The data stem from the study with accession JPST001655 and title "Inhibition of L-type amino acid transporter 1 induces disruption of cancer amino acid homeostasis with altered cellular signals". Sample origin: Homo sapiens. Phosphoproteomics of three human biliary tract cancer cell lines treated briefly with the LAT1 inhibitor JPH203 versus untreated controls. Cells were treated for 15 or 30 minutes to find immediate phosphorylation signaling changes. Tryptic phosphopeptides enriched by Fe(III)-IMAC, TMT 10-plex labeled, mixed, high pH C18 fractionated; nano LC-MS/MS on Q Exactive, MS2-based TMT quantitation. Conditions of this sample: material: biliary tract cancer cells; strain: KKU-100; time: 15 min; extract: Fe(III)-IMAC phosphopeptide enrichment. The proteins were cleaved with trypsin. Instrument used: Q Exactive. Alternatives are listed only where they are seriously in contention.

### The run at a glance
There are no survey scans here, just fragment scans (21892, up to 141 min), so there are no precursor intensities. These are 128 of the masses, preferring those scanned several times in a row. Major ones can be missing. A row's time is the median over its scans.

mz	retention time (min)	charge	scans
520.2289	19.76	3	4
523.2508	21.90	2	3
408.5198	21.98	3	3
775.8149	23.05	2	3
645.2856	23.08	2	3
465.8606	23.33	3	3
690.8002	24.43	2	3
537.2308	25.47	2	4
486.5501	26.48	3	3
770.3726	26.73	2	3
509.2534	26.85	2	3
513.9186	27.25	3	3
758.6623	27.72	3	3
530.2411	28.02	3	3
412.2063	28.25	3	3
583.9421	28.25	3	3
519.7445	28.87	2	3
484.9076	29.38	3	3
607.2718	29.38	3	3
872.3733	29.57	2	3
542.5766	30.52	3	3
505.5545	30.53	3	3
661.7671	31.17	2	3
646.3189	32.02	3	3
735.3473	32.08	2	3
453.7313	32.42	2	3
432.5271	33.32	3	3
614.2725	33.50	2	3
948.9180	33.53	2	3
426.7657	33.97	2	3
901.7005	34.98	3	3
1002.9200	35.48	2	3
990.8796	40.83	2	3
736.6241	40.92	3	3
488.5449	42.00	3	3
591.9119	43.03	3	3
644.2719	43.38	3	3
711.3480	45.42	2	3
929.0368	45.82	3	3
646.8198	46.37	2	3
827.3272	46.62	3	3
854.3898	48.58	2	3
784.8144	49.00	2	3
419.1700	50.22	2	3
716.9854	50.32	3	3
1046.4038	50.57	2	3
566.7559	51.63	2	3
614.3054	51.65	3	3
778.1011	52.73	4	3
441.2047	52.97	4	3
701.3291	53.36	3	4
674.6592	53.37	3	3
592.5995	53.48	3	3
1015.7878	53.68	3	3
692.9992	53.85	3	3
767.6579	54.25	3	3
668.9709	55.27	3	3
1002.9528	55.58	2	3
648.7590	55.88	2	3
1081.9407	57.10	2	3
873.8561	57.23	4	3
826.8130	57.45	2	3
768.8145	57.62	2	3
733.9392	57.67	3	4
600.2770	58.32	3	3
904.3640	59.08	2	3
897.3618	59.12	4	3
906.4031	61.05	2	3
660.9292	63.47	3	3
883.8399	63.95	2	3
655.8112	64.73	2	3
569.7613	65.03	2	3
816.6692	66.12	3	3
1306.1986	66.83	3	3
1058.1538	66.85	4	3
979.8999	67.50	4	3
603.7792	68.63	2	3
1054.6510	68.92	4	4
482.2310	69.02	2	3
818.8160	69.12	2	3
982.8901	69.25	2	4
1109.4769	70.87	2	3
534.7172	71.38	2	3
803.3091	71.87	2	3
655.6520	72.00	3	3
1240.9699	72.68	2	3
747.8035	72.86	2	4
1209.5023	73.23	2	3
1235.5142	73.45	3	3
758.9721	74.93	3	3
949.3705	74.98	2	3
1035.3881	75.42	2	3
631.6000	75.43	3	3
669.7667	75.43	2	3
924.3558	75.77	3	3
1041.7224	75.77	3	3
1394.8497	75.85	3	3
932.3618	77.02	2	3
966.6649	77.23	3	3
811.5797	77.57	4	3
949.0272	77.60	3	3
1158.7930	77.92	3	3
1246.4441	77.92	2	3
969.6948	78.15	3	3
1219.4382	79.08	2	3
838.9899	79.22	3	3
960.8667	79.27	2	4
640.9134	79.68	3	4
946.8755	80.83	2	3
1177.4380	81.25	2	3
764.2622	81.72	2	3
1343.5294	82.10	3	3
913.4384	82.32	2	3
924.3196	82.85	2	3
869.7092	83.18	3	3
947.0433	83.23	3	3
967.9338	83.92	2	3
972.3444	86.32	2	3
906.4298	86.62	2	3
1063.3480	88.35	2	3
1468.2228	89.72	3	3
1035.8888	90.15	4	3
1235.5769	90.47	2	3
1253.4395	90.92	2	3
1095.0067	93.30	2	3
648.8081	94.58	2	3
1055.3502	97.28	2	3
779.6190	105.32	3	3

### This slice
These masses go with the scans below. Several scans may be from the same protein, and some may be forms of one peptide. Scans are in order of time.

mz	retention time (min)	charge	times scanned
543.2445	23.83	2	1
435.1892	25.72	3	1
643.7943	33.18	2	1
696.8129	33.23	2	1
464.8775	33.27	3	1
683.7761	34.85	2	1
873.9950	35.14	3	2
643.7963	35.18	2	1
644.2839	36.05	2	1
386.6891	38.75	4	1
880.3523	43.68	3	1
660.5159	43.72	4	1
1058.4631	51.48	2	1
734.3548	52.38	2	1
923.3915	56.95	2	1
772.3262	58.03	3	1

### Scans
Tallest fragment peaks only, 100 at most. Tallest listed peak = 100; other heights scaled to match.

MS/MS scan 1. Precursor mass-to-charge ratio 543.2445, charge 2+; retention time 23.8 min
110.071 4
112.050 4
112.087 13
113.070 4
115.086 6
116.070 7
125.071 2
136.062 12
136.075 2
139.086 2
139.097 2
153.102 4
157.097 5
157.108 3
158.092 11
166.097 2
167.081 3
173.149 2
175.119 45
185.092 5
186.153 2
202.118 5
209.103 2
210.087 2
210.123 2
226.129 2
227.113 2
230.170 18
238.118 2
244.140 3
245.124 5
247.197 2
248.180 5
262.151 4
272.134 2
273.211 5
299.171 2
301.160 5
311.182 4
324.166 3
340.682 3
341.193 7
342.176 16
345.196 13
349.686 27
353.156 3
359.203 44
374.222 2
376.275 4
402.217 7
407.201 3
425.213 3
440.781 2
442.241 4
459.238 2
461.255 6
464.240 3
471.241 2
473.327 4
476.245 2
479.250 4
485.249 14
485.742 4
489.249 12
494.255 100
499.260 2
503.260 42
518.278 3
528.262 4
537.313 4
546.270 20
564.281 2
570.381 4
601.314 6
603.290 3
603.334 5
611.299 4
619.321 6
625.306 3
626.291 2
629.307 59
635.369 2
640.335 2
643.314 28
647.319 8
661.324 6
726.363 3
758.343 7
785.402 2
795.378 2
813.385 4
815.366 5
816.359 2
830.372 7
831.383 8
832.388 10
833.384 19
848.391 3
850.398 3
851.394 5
Ions assigned:
  175.119 y1 +R
  262.151 y2 +S
  359.203 y3 +P
  345.196 b1 +[+229.1629]-D
  402.217 b2 +G
  489.249 b3 +S
  546.270 b4 +G
  157.108 y1-H2O
  158.092 y1-NH3
  244.140 y2-H2O
  245.124 y2-NH3
  341.193 y3-H2O
  342.176 y3-NH3
  442.241 y4-H3PO4
  499.260 y5-H3PO4
  643.314 y7-H3PO4
  471.241 b3-H2O
  528.262 b4-H2O
  629.307 b5-H3PO4
  726.363 b6-H3PO4
  813.385 b7-H3PO4
  374.222 a2
  461.255 a3
  518.278 a4
  494.255 precursor-H3PO4 2+
  157.097 int PS-CO
  167.081 int PS-H2O
  185.092 int PS
  112.087 imm. R-NH3
  230.170 whole tag
Sequence: [+229.1629]-DGSGT[+79.9663]PSR (98%)
From: Serine/arginine repetitive matrix protein 2 (SRRM2, Q9UQ35)

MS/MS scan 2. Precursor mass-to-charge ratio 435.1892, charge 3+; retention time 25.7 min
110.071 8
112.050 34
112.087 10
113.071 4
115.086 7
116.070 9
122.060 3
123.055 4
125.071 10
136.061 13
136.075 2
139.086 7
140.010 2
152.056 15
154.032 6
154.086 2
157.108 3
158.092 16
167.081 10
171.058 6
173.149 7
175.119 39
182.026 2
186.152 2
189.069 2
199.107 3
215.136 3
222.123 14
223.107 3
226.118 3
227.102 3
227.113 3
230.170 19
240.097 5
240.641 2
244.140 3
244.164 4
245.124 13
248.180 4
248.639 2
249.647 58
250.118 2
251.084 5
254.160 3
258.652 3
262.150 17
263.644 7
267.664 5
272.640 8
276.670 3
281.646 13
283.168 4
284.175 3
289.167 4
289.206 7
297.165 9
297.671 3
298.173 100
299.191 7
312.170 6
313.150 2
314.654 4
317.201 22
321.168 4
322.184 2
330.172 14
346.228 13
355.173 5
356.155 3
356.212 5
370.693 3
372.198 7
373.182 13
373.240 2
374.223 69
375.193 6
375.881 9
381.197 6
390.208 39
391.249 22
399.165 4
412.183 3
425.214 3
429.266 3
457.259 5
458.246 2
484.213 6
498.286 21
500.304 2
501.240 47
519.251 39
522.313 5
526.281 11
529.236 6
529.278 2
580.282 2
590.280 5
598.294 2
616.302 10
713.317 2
Ions assigned:
  175.119 y1 +R
  262.150 y2 +S
  390.208 y3 +Q
  519.251 y4 +E
  616.302 y5 +P
  317.201 b1 +[+229.1629]-S
  374.223 b2 +G
  157.108 y1-H2O
  158.092 y1-NH3
  244.140 y2-H2O
  245.124 y2-NH3
  372.198 y3-H2O
  373.182 y3-NH3
  501.240 y4-H2O
  598.294 y5-H2O
  356.212 b2-H2O
  457.259 b3-CH4SO
  590.280 b4-H3PO4
  289.206 a1
  346.228 a2
  112.087 imm. R-NH3
  230.170 whole tag
Sequence: [+229.1629]-SGM[+15.9949]S[+79.9663]PEQSR (99%)
From: Serine/arginine repetitive matrix protein 2 (SRRM2, Q9UQ35)

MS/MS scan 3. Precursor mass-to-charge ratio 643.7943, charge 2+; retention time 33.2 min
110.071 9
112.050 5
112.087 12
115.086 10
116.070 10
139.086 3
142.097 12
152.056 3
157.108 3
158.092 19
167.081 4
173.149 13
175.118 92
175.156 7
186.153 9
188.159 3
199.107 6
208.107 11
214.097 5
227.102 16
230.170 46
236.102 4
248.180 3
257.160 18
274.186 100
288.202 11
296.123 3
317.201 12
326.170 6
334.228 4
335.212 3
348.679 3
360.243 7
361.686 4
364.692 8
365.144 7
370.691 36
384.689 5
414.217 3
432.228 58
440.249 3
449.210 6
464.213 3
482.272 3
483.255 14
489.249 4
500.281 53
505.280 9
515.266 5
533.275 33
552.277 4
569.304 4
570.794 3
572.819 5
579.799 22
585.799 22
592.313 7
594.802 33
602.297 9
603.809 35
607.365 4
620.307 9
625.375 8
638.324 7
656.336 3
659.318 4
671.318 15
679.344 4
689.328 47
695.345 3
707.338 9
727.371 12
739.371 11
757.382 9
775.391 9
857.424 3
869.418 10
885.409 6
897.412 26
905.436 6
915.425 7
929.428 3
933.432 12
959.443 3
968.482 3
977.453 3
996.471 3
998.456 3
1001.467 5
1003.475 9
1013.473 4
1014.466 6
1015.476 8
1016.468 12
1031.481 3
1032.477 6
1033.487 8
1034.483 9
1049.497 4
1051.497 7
Ions assigned:
  175.118 y1 +R
  274.186 y2 +V
  500.281 y4 +PE
  317.201 b1 +[+229.1629]-S
  432.228 b2 +D
  533.275 b3 +T
  620.307 b4 +S
  157.108 y1-H2O
  158.092 y1-NH3
  257.160 y2-NH3
  482.272 y4-H2O
  483.255 y4-NH3
  569.304 y5-H3PO4
  656.336 y6-H3PO4
  757.382 y7-H3PO4
  414.217 b2-H2O
  515.266 b3-H2O
  602.297 b4-H2O
  689.328 b5-H3PO4
  915.425 b7-H3PO4
  505.280 a3
  592.313 a4
  594.802 precursor-H3PO4 2+
  199.107 int PE-CO
  227.102 int PE
  326.170 int PEV
  112.087 imm. R-NH3
  230.170 whole tag
Sequence: [+229.1629]-SDTSS[+79.9663]PEVR (99%)
From: Serine/arginine repetitive matrix protein 2 (SRRM2, Q9UQ35)

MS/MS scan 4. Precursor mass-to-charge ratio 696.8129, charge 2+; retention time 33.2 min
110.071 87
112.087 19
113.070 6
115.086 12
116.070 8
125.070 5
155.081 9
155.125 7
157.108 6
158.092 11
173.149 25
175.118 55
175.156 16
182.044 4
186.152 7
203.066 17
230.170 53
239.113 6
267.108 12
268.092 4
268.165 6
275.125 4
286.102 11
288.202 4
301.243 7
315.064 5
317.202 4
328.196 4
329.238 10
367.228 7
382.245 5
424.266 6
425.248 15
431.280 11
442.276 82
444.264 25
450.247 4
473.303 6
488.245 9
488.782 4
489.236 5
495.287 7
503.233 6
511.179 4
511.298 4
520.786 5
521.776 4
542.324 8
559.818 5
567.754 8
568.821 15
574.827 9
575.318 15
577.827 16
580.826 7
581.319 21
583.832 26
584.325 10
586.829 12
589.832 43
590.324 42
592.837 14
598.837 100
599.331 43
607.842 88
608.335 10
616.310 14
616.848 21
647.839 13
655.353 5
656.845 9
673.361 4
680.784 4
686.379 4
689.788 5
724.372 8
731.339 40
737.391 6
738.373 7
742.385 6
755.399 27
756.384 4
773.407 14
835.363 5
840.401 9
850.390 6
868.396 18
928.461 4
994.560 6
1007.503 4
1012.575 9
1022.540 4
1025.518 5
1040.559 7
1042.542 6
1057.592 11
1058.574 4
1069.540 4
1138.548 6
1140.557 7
Ions assigned:
  175.118 y1 +R
  288.202 y2 +L
  442.276 y4 +PG
  317.202 b1 +[+229.1629]-S
  473.303 b2 +R
  157.108 y1-H2O
  158.092 y1-NH3
  328.196 y3-NH3
  424.266 y4-H2O
  425.248 y4-NH3
  511.298 y5-H3PO4
  655.353 y7-H3PO4
  542.324 b3-H3PO4
  686.379 b5-H3PO4
  112.087 imm. R-NH3
  230.170 whole tag
Sequence: [+229.1629]-SRS[+79.9663]GSS[+79.9663]PGLR (70%); [+229.1629]-S[+79.9663]RSGSS[+79.9663]PGLR (25%)
Positional isomers that this scan does not fully resolve.
From: Serine/arginine repetitive matrix protein 2 (SRRM2, Q9UQ35)

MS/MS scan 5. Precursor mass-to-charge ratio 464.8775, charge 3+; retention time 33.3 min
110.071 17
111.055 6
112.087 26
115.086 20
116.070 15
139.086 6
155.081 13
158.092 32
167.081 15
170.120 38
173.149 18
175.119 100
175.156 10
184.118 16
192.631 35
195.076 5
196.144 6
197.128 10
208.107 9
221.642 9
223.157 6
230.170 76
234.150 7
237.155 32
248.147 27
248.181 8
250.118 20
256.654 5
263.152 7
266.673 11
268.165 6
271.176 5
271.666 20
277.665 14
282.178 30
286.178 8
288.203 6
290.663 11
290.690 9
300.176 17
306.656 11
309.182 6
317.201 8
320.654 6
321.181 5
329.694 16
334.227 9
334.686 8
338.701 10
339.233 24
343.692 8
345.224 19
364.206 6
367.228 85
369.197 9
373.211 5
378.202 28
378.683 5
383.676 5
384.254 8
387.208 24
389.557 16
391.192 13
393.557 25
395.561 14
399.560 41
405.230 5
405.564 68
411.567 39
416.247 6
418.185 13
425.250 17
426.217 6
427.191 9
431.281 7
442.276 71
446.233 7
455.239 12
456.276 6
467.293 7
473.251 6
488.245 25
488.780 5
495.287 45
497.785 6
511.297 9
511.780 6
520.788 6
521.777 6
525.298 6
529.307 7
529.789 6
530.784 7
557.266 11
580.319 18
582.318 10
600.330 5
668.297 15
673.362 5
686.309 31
Ions assigned:
  175.119 y1 +R
  288.203 y2 +L
  345.224 y3 +G
  442.276 y4 +P
  221.642 y4 2+
  317.201 b1 +[+229.1629]-S
  237.155 b2 2+ +R
  320.654 b3 2+ +S[+79.9663]
  158.092 y1-NH3
  271.176 y2-NH3
  425.250 y4-NH3
  511.297 y5-H3PO4
  456.276 b2-NH3
  271.666 b3-H3PO4 2+
  300.176 b4-H3PO4 2+
  343.692 b5-H3PO4 2+
  383.676 b5-H2O 2+
  427.191 b6-H3PO4 2+
  268.165 int PGL
  112.087 imm. R-NH3
  230.170 whole tag
Sequence: [+229.1629]-SRS[+79.9663]GSS[+79.9663]PGLR (55%); [+229.1629]-SRS[+79.9663]GS[+79.9663]SPGLR (40%)
Positional isomers that this scan does not fully resolve.
From: Serine/arginine repetitive matrix protein 2 (SRRM2, Q9UQ35)

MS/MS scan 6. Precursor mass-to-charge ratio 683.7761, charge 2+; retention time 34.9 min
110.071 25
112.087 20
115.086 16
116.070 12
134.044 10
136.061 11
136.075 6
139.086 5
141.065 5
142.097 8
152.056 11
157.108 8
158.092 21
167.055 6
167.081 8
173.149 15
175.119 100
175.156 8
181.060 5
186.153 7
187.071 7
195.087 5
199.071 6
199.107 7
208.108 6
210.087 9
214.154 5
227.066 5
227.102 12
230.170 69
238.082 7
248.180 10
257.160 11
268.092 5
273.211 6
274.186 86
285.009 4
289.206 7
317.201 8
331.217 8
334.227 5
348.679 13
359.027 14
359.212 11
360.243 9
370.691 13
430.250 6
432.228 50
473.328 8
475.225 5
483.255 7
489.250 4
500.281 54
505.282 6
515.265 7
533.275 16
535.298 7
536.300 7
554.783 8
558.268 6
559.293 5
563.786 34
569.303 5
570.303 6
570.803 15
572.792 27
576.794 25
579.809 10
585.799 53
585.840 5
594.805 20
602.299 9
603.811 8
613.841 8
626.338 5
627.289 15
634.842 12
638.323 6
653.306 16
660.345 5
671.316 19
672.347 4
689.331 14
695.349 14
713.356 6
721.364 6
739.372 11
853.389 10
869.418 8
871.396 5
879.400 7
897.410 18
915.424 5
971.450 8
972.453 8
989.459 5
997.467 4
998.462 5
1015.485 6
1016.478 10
Compared with scan 3, this peptide measures about 79.96 Da heavier. Shared peaks include that scan's b1, b2, b3, y1, y2 and y4.
Ions assigned:
  175.119 y1 +R
  274.186 y2 +V
  500.281 y4 +PE
  317.201 b1 +[+229.1629]-S
  432.228 b2 +D
  533.275 b3 +T
  157.108 y1-H2O
  158.092 y1-NH3
  257.160 y2-NH3
  483.255 y4-NH3
  569.303 y5-H3PO4
  515.265 b3-H2O
  602.299 b4-H3PO4
  289.206 a1
  505.282 a3
  112.087 imm. R-NH3
  230.170 whole tag
Sequence: [+229.1629]-SDTS[+79.9663]S[+79.9663]PEVR (95%)
From: Serine/arginine repetitive matrix protein 2 (SRRM2, Q9UQ35)

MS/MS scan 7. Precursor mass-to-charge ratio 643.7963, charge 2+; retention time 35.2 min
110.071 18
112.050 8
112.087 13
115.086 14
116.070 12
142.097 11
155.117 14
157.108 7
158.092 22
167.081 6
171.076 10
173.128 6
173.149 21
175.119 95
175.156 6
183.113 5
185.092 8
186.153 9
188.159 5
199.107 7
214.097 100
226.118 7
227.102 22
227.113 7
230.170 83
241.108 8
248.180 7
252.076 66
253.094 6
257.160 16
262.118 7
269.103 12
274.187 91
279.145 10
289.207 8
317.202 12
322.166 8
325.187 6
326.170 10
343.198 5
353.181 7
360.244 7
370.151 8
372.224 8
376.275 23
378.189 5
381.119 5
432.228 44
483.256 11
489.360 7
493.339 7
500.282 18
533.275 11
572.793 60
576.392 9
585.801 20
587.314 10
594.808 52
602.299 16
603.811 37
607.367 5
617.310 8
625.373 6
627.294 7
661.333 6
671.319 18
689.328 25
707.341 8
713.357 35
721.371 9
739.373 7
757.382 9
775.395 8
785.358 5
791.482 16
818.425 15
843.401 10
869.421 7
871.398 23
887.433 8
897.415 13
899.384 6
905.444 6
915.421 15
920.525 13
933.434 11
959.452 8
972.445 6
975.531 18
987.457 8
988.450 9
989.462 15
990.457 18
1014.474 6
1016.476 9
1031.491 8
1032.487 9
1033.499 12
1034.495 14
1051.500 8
The same precursor as scan 3, but 2 min later. A modification may sit on another residue here, which would move the fragments between the two sites. Recurring here: that scan's b1, b2, b3, y1, y2 and y4.
Ions assigned:
  175.119 y1 +R
  274.187 y2 +V
  500.282 y4 +PE
  587.314 y5 +S
  317.202 b1 +[+229.1629]-S
  432.228 b2 +D
  533.275 b3 +T
  157.108 y1-H2O
  158.092 y1-NH3
  257.160 y2-NH3
  483.256 y4-NH3
  757.382 y7-H3PO4
  602.299 b4-H3PO4
  689.328 b5-H3PO4
  915.421 b7-H3PO4
  289.207 a1
  594.808 precursor-H3PO4 2+
  326.170 int PEV
  112.087 imm. R-NH3
  230.170 whole tag
Sequence: [+229.1629]-SDTS[+79.9663]SPEVR (80%); [+229.1629]-SDTSS[+79.9663]PEVR (15%)
Positional isomers that this scan does not fully resolve.
From: Serine/arginine repetitive matrix protein 2 (SRRM2, Q9UQ35)

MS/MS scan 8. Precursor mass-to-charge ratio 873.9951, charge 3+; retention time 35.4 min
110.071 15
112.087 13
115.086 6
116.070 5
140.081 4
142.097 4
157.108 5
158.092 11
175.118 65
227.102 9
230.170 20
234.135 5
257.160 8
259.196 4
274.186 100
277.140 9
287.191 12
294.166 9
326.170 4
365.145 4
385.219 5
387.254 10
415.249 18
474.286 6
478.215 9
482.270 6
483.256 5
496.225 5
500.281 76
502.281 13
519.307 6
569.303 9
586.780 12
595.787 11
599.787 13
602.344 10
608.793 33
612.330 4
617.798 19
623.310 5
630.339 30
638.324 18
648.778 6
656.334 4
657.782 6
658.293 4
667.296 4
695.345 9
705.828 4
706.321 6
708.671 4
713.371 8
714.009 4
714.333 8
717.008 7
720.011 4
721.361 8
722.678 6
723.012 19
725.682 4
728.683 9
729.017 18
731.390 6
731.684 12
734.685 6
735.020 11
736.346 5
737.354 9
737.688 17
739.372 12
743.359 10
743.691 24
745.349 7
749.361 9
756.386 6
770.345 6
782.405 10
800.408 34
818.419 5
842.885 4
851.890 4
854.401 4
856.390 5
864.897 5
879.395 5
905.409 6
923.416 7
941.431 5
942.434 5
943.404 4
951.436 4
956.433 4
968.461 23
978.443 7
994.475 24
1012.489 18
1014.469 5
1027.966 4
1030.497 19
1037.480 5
Compared with scan 6, the neutral mass is about 1253.43 Da heavier. The peaks in common include that scan's y1, y2 and y4.
Ions assigned:
  175.118 y1 +R
  274.186 y2 +V
  500.281 y4 +PE
  287.191 b1 +[+229.1629]-G
  415.249 b2 +Q
  502.281 b3 +S
  630.339 b4 +Q
  731.390 b5 +T
  818.419 b6 +S
  1030.497 b8 +PD
  157.108 y1-H2O
  158.092 y1-NH3
  257.160 y2-NH3
  385.219 y3-H2O
  482.270 y4-H2O
  483.256 y4-NH3
  569.303 y5-H3PO4
  612.330 b4-H2O
  713.371 b5-H2O
  800.408 b6-H2O
  1012.489 b8-H2O
  259.196 a1
  387.254 a2
  474.286 a3
  602.344 a4
  227.102 int PE
  294.166 int HR
  326.170 int PEV
  110.071 imm. H
  112.087 imm. R-NH3
  230.170 whole tag
Sequence: [+229.1629]-GQSQTSPDHRS[+79.9663]DT[+79.9663]S[+79.9663]S[+79.9663]PEVR (70%); [+229.1629]-GQSQTS[+79.9663]PDHRS[+79.9663]DT[+79.9663]SS[+79.9663]PEVR (10%)
Positional isomers that this scan does not fully resolve.
From: Serine/arginine repetitive matrix protein 2 (SRRM2, Q9UQ35)

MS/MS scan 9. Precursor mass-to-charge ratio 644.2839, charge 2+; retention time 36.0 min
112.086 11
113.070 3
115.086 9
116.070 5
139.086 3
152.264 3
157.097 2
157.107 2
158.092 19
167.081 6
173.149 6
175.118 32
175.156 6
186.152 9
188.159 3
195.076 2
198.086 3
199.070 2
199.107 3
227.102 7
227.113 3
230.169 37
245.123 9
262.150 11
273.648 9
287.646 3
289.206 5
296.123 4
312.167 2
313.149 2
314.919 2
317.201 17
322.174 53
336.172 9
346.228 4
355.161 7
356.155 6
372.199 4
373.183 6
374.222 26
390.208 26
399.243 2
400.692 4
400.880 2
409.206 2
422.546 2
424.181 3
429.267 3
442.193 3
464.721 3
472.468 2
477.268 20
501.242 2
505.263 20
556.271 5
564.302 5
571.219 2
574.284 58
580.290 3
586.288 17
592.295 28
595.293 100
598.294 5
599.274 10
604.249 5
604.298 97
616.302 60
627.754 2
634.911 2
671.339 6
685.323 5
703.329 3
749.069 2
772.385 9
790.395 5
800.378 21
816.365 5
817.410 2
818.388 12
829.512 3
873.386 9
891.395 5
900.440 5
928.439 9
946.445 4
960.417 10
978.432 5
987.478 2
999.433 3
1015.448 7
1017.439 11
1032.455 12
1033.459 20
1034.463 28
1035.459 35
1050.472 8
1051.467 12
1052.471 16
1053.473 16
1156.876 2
Compared with scan 2, this peptide measures about 15.99 Da lighter. Shared peaks include scan 2's b1, b2, y1, y2, y3 and y5.
Ions assigned:
  175.118 y1 +R
  262.150 y2 +S
  390.208 y3 +Q
  616.302 y5 +PE
  317.201 b1 +[+229.1629]-S
  374.222 b2 +G
  505.263 b3 +M
  157.107 y1-H2O
  158.092 y1-NH3
  245.123 y2-NH3
  372.199 y3-H2O
  373.183 y3-NH3
  501.242 y4-H2O
  598.294 y5-H2O
  599.274 y5-NH3
  685.323 y6-H3PO4
  816.365 y7-H3PO4
  873.386 y8-H3PO4
  574.284 b4-H3PO4
  671.339 b5-H3PO4
  800.378 b6-H3PO4
  928.439 b7-H3PO4
  289.206 a1
  346.228 a2
  477.268 a3
  595.293 precursor-H3PO4 2+
  199.107 int PE-CO
  227.102 int PE
  355.161 int PEQ
  442.193 int PEQS
  112.086 imm. R-NH3
  230.169 whole tag
Sequence: [+229.1629]-SGMS[+79.9663]PEQSR (99%)
From: Serine/arginine repetitive matrix protein 2 (SRRM2, Q9UQ35)

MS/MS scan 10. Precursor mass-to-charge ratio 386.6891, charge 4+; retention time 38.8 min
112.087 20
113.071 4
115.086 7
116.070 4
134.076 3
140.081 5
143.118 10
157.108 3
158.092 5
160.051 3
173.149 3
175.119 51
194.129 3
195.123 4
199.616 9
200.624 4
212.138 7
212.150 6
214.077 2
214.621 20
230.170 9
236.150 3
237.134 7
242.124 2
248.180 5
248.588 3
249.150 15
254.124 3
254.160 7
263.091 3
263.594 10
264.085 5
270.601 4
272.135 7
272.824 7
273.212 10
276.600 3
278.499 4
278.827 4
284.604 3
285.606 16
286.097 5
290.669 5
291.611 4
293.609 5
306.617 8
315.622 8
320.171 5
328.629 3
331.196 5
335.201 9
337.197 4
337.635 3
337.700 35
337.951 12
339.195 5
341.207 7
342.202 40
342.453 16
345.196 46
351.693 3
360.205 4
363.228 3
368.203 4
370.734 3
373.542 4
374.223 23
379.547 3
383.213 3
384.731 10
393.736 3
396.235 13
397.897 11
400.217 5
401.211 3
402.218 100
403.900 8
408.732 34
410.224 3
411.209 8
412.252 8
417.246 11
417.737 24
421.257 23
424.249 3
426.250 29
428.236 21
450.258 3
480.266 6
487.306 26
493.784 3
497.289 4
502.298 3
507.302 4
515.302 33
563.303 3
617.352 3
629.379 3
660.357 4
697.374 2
Ions assigned:
  175.119 y1 +R
  345.196 b1 +[+229.1629]-D
  402.218 b2 +G
  515.302 b3 +L
  384.731 b5 2+ +PR
  157.108 y1-H2O
  158.092 y1-NH3
  200.624 y3-H3PO4 2+
  249.150 y4-H3PO4 2+
  497.289 b3-H2O
  426.250 b6-H3PO4 2+
  374.223 a2
  487.306 a3
  112.087 imm. R-NH3
  230.170 whole tag
Sequence: [+229.1629]-DGLPRT[+79.9663]PS[+79.9663]RR (99%)
From: Serine/arginine repetitive matrix protein 2 (SRRM2, Q9UQ35)

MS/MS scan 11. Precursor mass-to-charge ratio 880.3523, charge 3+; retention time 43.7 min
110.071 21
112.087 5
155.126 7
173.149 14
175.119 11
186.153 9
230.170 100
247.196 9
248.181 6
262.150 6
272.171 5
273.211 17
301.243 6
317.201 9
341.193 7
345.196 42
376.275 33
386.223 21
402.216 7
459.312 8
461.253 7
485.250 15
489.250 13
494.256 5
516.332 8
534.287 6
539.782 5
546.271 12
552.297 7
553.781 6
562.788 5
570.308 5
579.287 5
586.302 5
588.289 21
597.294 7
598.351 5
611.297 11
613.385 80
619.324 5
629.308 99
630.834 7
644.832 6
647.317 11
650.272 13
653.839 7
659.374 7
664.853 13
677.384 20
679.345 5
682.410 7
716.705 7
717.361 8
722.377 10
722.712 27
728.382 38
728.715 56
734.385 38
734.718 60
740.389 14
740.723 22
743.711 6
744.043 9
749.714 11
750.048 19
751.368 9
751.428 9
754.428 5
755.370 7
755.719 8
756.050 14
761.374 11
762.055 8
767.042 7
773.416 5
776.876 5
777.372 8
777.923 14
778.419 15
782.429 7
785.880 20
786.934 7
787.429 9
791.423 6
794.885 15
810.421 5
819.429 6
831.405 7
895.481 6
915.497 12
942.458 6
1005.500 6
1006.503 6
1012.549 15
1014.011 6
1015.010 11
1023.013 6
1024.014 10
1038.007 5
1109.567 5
Ions assigned:
  376.275 y1 +K[+229.1629]
  677.384 y4 +PGM[+15.9949]
  345.196 b1 +[+229.1629]-D
  402.216 b2 +G
  489.250 b3 +S
  546.271 b4 +G
  647.317 b5 +T
  831.405 b7 +PS
  494.256 b8 2+ +R
  562.788 b9 2+ +H
  459.312 y2-CH4SO
  516.332 y3-CH4SO
  613.385 y4-CH4SO
  659.374 y4-H2O
  629.308 b5-H2O
  485.250 b8-H2O 2+
  553.781 b9-H2O 2+
  597.294 b10-H3PO4 2+
  653.839 b11-H3PO4 2+
  317.201 a1
  461.253 a3
  619.324 a5
  341.193 int PSR
  110.071 imm. H
  112.087 imm. R-NH3
  230.170 whole tag
Sequence: [+229.1629]-DGSGTPSRHS[+79.9663]LS[+79.9663]GS[+79.9663]S[+79.9663]PGM[+15.9949]K[+229.1629] (45%); [+229.1629]-DGSGTPS[+79.9663]RHSLS[+79.9663]GS[+79.9663]S[+79.9663]PGM[+15.9949]K[+229.1629] (40%); [+229.1629]-DGSGT[+79.9663]PSRHSLS[+79.9663]GS[+79.9663]S[+79.9663]PGM[+15.9949]K[+229.1629] (10%)
Positional isomers that this scan does not fully resolve.
From: Serine/arginine repetitive matrix protein 2 (SRRM2, Q9UQ35)

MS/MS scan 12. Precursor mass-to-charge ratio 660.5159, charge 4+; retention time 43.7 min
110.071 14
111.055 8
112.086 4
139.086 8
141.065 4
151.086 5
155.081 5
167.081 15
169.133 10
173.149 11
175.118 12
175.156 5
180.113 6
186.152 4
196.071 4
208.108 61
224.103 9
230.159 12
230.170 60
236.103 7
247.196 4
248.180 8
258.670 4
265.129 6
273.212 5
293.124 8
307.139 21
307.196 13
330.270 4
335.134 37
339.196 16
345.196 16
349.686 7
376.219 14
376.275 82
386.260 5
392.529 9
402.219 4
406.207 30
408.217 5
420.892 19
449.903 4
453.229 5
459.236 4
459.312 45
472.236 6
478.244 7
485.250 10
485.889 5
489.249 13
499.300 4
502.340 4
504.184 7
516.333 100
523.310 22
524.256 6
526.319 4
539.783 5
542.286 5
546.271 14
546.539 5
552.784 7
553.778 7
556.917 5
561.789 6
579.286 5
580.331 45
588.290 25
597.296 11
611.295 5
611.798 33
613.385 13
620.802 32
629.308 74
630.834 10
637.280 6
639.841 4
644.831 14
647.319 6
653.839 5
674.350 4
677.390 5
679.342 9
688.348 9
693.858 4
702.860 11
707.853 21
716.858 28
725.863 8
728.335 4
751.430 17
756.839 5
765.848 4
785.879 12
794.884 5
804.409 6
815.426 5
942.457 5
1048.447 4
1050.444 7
Against scan 1, this peptide measures about 1553.56 Da heavier. The peaks in common include scan 1's b1, b2, b3 and b4.
Ions assigned:
  376.275 y1 +K[+229.1629]
  523.310 y2 +M[+15.9949]
  580.331 y3 +G
  677.390 y4 +P
  339.196 y4 2+
  345.196 b1 +[+229.1629]-D
  402.219 b2 +G
  489.249 b3 +S
  546.271 b4 +G
  647.319 b5 +T
  459.312 y2-CH4SO
  516.333 y3-CH4SO
  613.385 y4-CH4SO
  307.196 y4-CH4SO 2+
  629.308 b5-H2O
  1050.444 b8-NH3
  485.250 b8-H3PO4 2+
  553.778 b9-H3PO4 2+
  597.296 b10-H3PO4 2+
  637.280 b10-H2O 2+
  653.839 b11-H3PO4 2+
  765.848 b13-H3PO4 2+
  110.071 imm. H
  112.086 imm. R-NH3
  230.170 whole tag
Sequence: [+229.1629]-DGSGTPS[+79.9663]RHSLS[+79.9663]GS[+79.9663]S[+79.9663]PGM[+15.9949]K[+229.1629] (55%); [+229.1629]-DGSGT[+79.9663]PSRHSLS[+79.9663]GS[+79.9663]S[+79.9663]PGM[+15.9949]K[+229.1629] (25%); [+229.1629]-DGSGTPS[+79.9663]RHS[+79.9663]LSGS[+79.9663]S[+79.9663]PGM[+15.9949]K[+229.1629] (5%)
Positional isomers that this scan does not fully resolve.
From: Serine/arginine repetitive matrix protein 2 (SRRM2, Q9UQ35)

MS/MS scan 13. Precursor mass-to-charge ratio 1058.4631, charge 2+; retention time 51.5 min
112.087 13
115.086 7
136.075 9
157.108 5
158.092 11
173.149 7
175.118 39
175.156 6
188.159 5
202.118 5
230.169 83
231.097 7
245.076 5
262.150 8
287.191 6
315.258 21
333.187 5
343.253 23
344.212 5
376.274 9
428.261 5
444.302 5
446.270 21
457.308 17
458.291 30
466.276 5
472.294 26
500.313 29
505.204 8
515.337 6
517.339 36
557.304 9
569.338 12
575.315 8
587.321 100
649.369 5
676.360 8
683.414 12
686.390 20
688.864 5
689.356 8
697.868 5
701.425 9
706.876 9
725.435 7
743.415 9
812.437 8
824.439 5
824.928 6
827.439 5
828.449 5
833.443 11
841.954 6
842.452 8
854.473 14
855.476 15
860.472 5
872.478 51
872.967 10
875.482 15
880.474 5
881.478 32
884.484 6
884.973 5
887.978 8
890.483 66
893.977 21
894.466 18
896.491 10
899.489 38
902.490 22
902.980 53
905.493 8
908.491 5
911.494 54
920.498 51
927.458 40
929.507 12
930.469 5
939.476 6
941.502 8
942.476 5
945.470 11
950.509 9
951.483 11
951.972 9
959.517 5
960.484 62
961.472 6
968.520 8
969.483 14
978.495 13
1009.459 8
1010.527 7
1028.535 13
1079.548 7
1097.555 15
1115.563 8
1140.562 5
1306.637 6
Ions assigned:
  175.118 y1 +R
  262.150 y2 +S
  333.187 y3 +A
  446.270 y4 +L
  575.315 y5 +E
  676.360 y6 +T
  872.478 y8 +PV
  287.191 b1 +[+229.1629]-G
  344.212 b2 +G
  500.313 b3 +R
  157.108 y1-H2O
  158.092 y1-NH3
  428.261 y4-H2O
  557.304 y5-H2O
  854.473 y8-H2O
  941.502 y9-H3PO4
  1028.535 y10-H3PO4
  569.338 b4-H3PO4
  725.435 b5-H3PO4
  112.087 imm. R-NH3
  230.169 whole tag
Sequence: [+229.1629]-GGRS[+79.9663]RS[+79.9663]SS[+79.9663]PVTELASR (55%); [+229.1629]-GGRS[+79.9663]RSS[+79.9663]S[+79.9663]PVTELASR (15%); [+229.1629]-GGRS[+79.9663]RS[+79.9663]S[+79.9663]SPVTELASR (15%); [+229.1629]-GGRSRS[+79.9663]S[+79.9663]S[+79.9663]PVTELASR (10%)
Positional isomers that this scan does not fully resolve.
From: Serine/arginine repetitive matrix protein 2 (SRRM2, Q9UQ35)

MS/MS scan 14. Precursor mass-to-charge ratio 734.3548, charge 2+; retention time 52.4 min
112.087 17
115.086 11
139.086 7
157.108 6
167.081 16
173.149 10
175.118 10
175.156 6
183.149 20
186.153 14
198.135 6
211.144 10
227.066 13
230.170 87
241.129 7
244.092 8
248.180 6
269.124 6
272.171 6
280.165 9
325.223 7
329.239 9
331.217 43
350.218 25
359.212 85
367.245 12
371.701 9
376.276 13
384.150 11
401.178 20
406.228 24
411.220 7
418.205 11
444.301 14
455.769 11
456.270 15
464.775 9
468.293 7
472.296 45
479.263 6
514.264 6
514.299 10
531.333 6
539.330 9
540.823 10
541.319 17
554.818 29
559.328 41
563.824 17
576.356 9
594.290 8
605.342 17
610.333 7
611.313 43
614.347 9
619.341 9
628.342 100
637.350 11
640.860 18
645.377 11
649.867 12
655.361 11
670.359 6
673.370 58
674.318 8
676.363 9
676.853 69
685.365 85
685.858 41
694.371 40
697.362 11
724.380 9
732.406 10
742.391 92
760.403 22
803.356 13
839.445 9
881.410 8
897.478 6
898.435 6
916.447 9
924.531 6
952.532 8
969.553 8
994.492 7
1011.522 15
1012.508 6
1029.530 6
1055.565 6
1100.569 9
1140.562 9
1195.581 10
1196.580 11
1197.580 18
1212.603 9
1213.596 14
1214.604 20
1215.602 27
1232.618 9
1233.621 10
Ions assigned:
  418.205 y3 +REN
  628.342 y5 +PL
  359.212 b1 +[+229.1629]-E
  472.296 b2 +L
  559.328 b3 +S
  673.370 b4 +N
  244.092 y2-H2O
  401.178 y3-NH3
  514.264 y4-NH3
  610.333 y5-H2O
  611.313 y5-NH3
  697.362 y6-H3PO4
  898.435 y8-H3PO4
  1011.522 y9-H3PO4
  541.319 b3-H2O
  655.361 b4-H2O
  742.391 b5-H3PO4
  839.445 b6-H3PO4
  952.532 b7-H3PO4
  554.818 b8-H3PO4 2+
  619.341 b9-H3PO4 2+
  331.217 a1
  444.301 a2
  531.333 a3
  645.377 a4
  685.365 precursor-H3PO4 2+
  183.149 int PL-CO
  211.144 int PL
  367.245 int PLR
  112.087 imm. R-NH3
  230.170 whole tag
Sequence: [+229.1629]-ELSNS[+79.9663]PLREN (99%)
From: Serine/arginine repetitive matrix protein 2 (SRRM2, Q9UQ35)

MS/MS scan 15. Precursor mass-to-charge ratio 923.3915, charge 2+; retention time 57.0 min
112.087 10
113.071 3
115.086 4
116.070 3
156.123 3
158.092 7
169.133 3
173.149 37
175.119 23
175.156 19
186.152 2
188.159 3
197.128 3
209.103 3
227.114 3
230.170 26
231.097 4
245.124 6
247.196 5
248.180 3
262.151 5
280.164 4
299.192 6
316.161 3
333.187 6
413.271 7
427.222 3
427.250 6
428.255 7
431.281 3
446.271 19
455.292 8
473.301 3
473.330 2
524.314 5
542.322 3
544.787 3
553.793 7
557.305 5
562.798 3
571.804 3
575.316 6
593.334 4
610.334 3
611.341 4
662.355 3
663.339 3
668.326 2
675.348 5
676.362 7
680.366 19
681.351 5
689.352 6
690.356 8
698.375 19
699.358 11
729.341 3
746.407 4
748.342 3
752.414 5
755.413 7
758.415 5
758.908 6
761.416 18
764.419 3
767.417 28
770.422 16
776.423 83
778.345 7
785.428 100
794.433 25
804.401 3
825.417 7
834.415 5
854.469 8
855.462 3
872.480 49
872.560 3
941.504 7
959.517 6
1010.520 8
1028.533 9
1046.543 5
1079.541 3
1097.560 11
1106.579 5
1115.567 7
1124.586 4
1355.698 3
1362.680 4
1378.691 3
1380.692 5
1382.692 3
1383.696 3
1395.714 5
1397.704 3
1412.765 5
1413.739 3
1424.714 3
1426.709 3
Ions assigned:
  175.119 y1 +R
  262.151 y2 +S
  333.187 y3 +A
  446.271 y4 +L
  575.316 y5 +E
  676.362 y6 +T
  872.480 y8 +PV
  158.092 y1-NH3
  245.124 y2-NH3
  316.161 y3-NH3
  557.305 y5-H2O
  854.469 y8-H2O
  855.462 y8-NH3
  941.504 y9-H3PO4
  1028.533 y10-H3PO4
  455.292 b2-H3PO4
  611.341 int PVTELA
  112.087 imm. R-NH3
  230.170 whole tag
Sequence: [+229.1629]-S[+79.9663]RS[+79.9663]SS[+79.9663]PVTELASR (40%); [+229.1629]-S[+79.9663]RSS[+79.9663]S[+79.9663]PVTELASR (35%); [+229.1629]-SRS[+79.9663]S[+79.9663]S[+79.9663]PVTELASR (15%); [+229.1629]-S[+79.9663]RS[+79.9663]S[+79.9663]SPVTELASR (10%)
Positional isomers that this scan does not fully resolve.
From: Serine/arginine repetitive matrix protein 2 (SRRM2, Q9UQ35)

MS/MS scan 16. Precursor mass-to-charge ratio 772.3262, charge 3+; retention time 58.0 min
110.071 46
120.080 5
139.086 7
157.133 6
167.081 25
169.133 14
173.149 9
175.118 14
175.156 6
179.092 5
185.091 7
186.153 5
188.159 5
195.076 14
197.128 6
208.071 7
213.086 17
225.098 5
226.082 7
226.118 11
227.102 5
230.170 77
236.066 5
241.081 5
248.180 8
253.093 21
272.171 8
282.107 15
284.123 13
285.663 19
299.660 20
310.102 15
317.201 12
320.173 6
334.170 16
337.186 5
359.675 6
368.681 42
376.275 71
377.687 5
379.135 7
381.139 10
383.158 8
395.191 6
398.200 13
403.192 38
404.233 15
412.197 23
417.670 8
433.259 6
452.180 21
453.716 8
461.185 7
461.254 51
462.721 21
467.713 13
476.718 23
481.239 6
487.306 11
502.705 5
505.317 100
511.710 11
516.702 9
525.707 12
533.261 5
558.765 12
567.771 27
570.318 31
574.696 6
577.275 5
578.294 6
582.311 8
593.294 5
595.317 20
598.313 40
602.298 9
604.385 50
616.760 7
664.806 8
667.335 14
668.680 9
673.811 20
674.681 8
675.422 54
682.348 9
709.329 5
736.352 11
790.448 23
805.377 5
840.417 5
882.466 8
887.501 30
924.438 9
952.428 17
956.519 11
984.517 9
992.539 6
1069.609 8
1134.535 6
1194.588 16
Ions assigned:
  376.275 y1 +K[+229.1629]
  505.317 y2 +E
  604.385 y3 +V
  675.422 y4 +A
  790.448 y5 +D
  887.501 y6 +P
  317.201 b1 +[+229.1629]-S
  404.233 b2 +S
  461.254 b3 +G
  598.313 b4 +H
  299.660 b4 2+
  383.158 b5 2+ +S[+79.9663]
  574.696 b8 2+ +S[+79.9663]SE
  487.306 y2-H2O
  956.519 y7-H3PO4
  1069.609 y8-H3PO4
  667.335 b5-H3PO4
  334.170 b5-H3PO4 2+
  417.670 b6-H3PO4 2+
  461.185 b7-H3PO4 2+
  525.707 b8-H3PO4 2+
  433.259 a3
  570.318 a4
  185.091 int PD-CO
  213.086 int PD
  284.123 int PDA
  110.071 imm. H
  230.170 whole tag
Sequence: [+229.1629]-SSGHS[+79.9663]S[+79.9663]SELS[+79.9663]PDAVEK[+229.1629] (50%); [+229.1629]-SSGHS[+79.9663]SS[+79.9663]ELS[+79.9663]PDAVEK[+229.1629] (50%)
Positional isomers that this scan does not fully resolve.
From: Serine/arginine repetitive matrix protein 2 (SRRM2, Q9UQ35)

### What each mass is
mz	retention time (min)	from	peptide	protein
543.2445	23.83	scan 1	[+229.1629]-DGSGT[+79.9663]PSR	SRRM2
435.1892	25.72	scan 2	[+229.1629]-SGM[+15.9949]S[+79.9663]PEQSR	SRRM2
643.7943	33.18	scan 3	[+229.1629]-SDTSS[+79.9663]PEVR	SRRM2
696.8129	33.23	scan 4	[+229.1629]-SRS[+79.9663]GSS[+79.9663]PGLR (site uncertain)	SRRM2
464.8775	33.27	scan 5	[+229.1629]-SRS[+79.9663]GSS[+79.9663]PGLR (site uncertain)	SRRM2
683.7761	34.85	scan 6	[+229.1629]-SDTS[+79.9663]S[+79.9663]PEVR	SRRM2
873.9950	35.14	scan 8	[+229.1629]-GQSQTSPDHRS[+79.9663]DT[+79.9663]S[+79.9663]S[+79.9663]PEVR (site uncertain)	SRRM2
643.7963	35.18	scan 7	[+229.1629]-SDTS[+79.9663]SPEVR (site uncertain)	SRRM2
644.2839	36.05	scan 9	[+229.1629]-SGMS[+79.9663]PEQSR	SRRM2
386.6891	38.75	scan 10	[+229.1629]-DGLPRT[+79.9663]PS[+79.9663]RR	SRRM2
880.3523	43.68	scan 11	[+229.1629]-DGSGTPSRHS[+79.9663]LS[+79.9663]GS[+79.9663]S[+79.9663]PGM[+15.9949]K[+229.1629] (site uncertain)	SRRM2
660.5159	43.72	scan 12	[+229.1629]-DGSGTPS[+79.9663]RHSLS[+79.9663]GS[+79.9663]S[+79.9663]PGM[+15.9949]K[+229.1629] (site uncertain)	SRRM2
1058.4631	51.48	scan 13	[+229.1629]-GGRS[+79.9663]RS[+79.9663]SS[+79.9663]PVTELASR (site uncertain)	SRRM2
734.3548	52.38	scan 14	[+229.1629]-ELSNS[+79.9663]PLREN	SRRM2
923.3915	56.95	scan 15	[+229.1629]-S[+79.9663]RS[+79.9663]SS[+79.9663]PVTELASR (site uncertain)	SRRM2
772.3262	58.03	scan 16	[+229.1629]-SSGHS[+79.9663]S[+79.9663]SELS[+79.9663]PDAVEK[+229.1629] (site uncertain)	SRRM2

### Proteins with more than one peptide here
- Scans 1, 2, 3, 4, 5, 6, 7, 8, 9, 10, 11, 12, 13, 14, 15 and 16: 11 peptides of Serine/arginine repetitive matrix protein 2 (SRRM2, Q9UQ35). These scans cover residues 1059-1077, 1096-1111, 1129-1137, 1316-1325, 1378-1393 and 1429-1467 of its 2752 residues.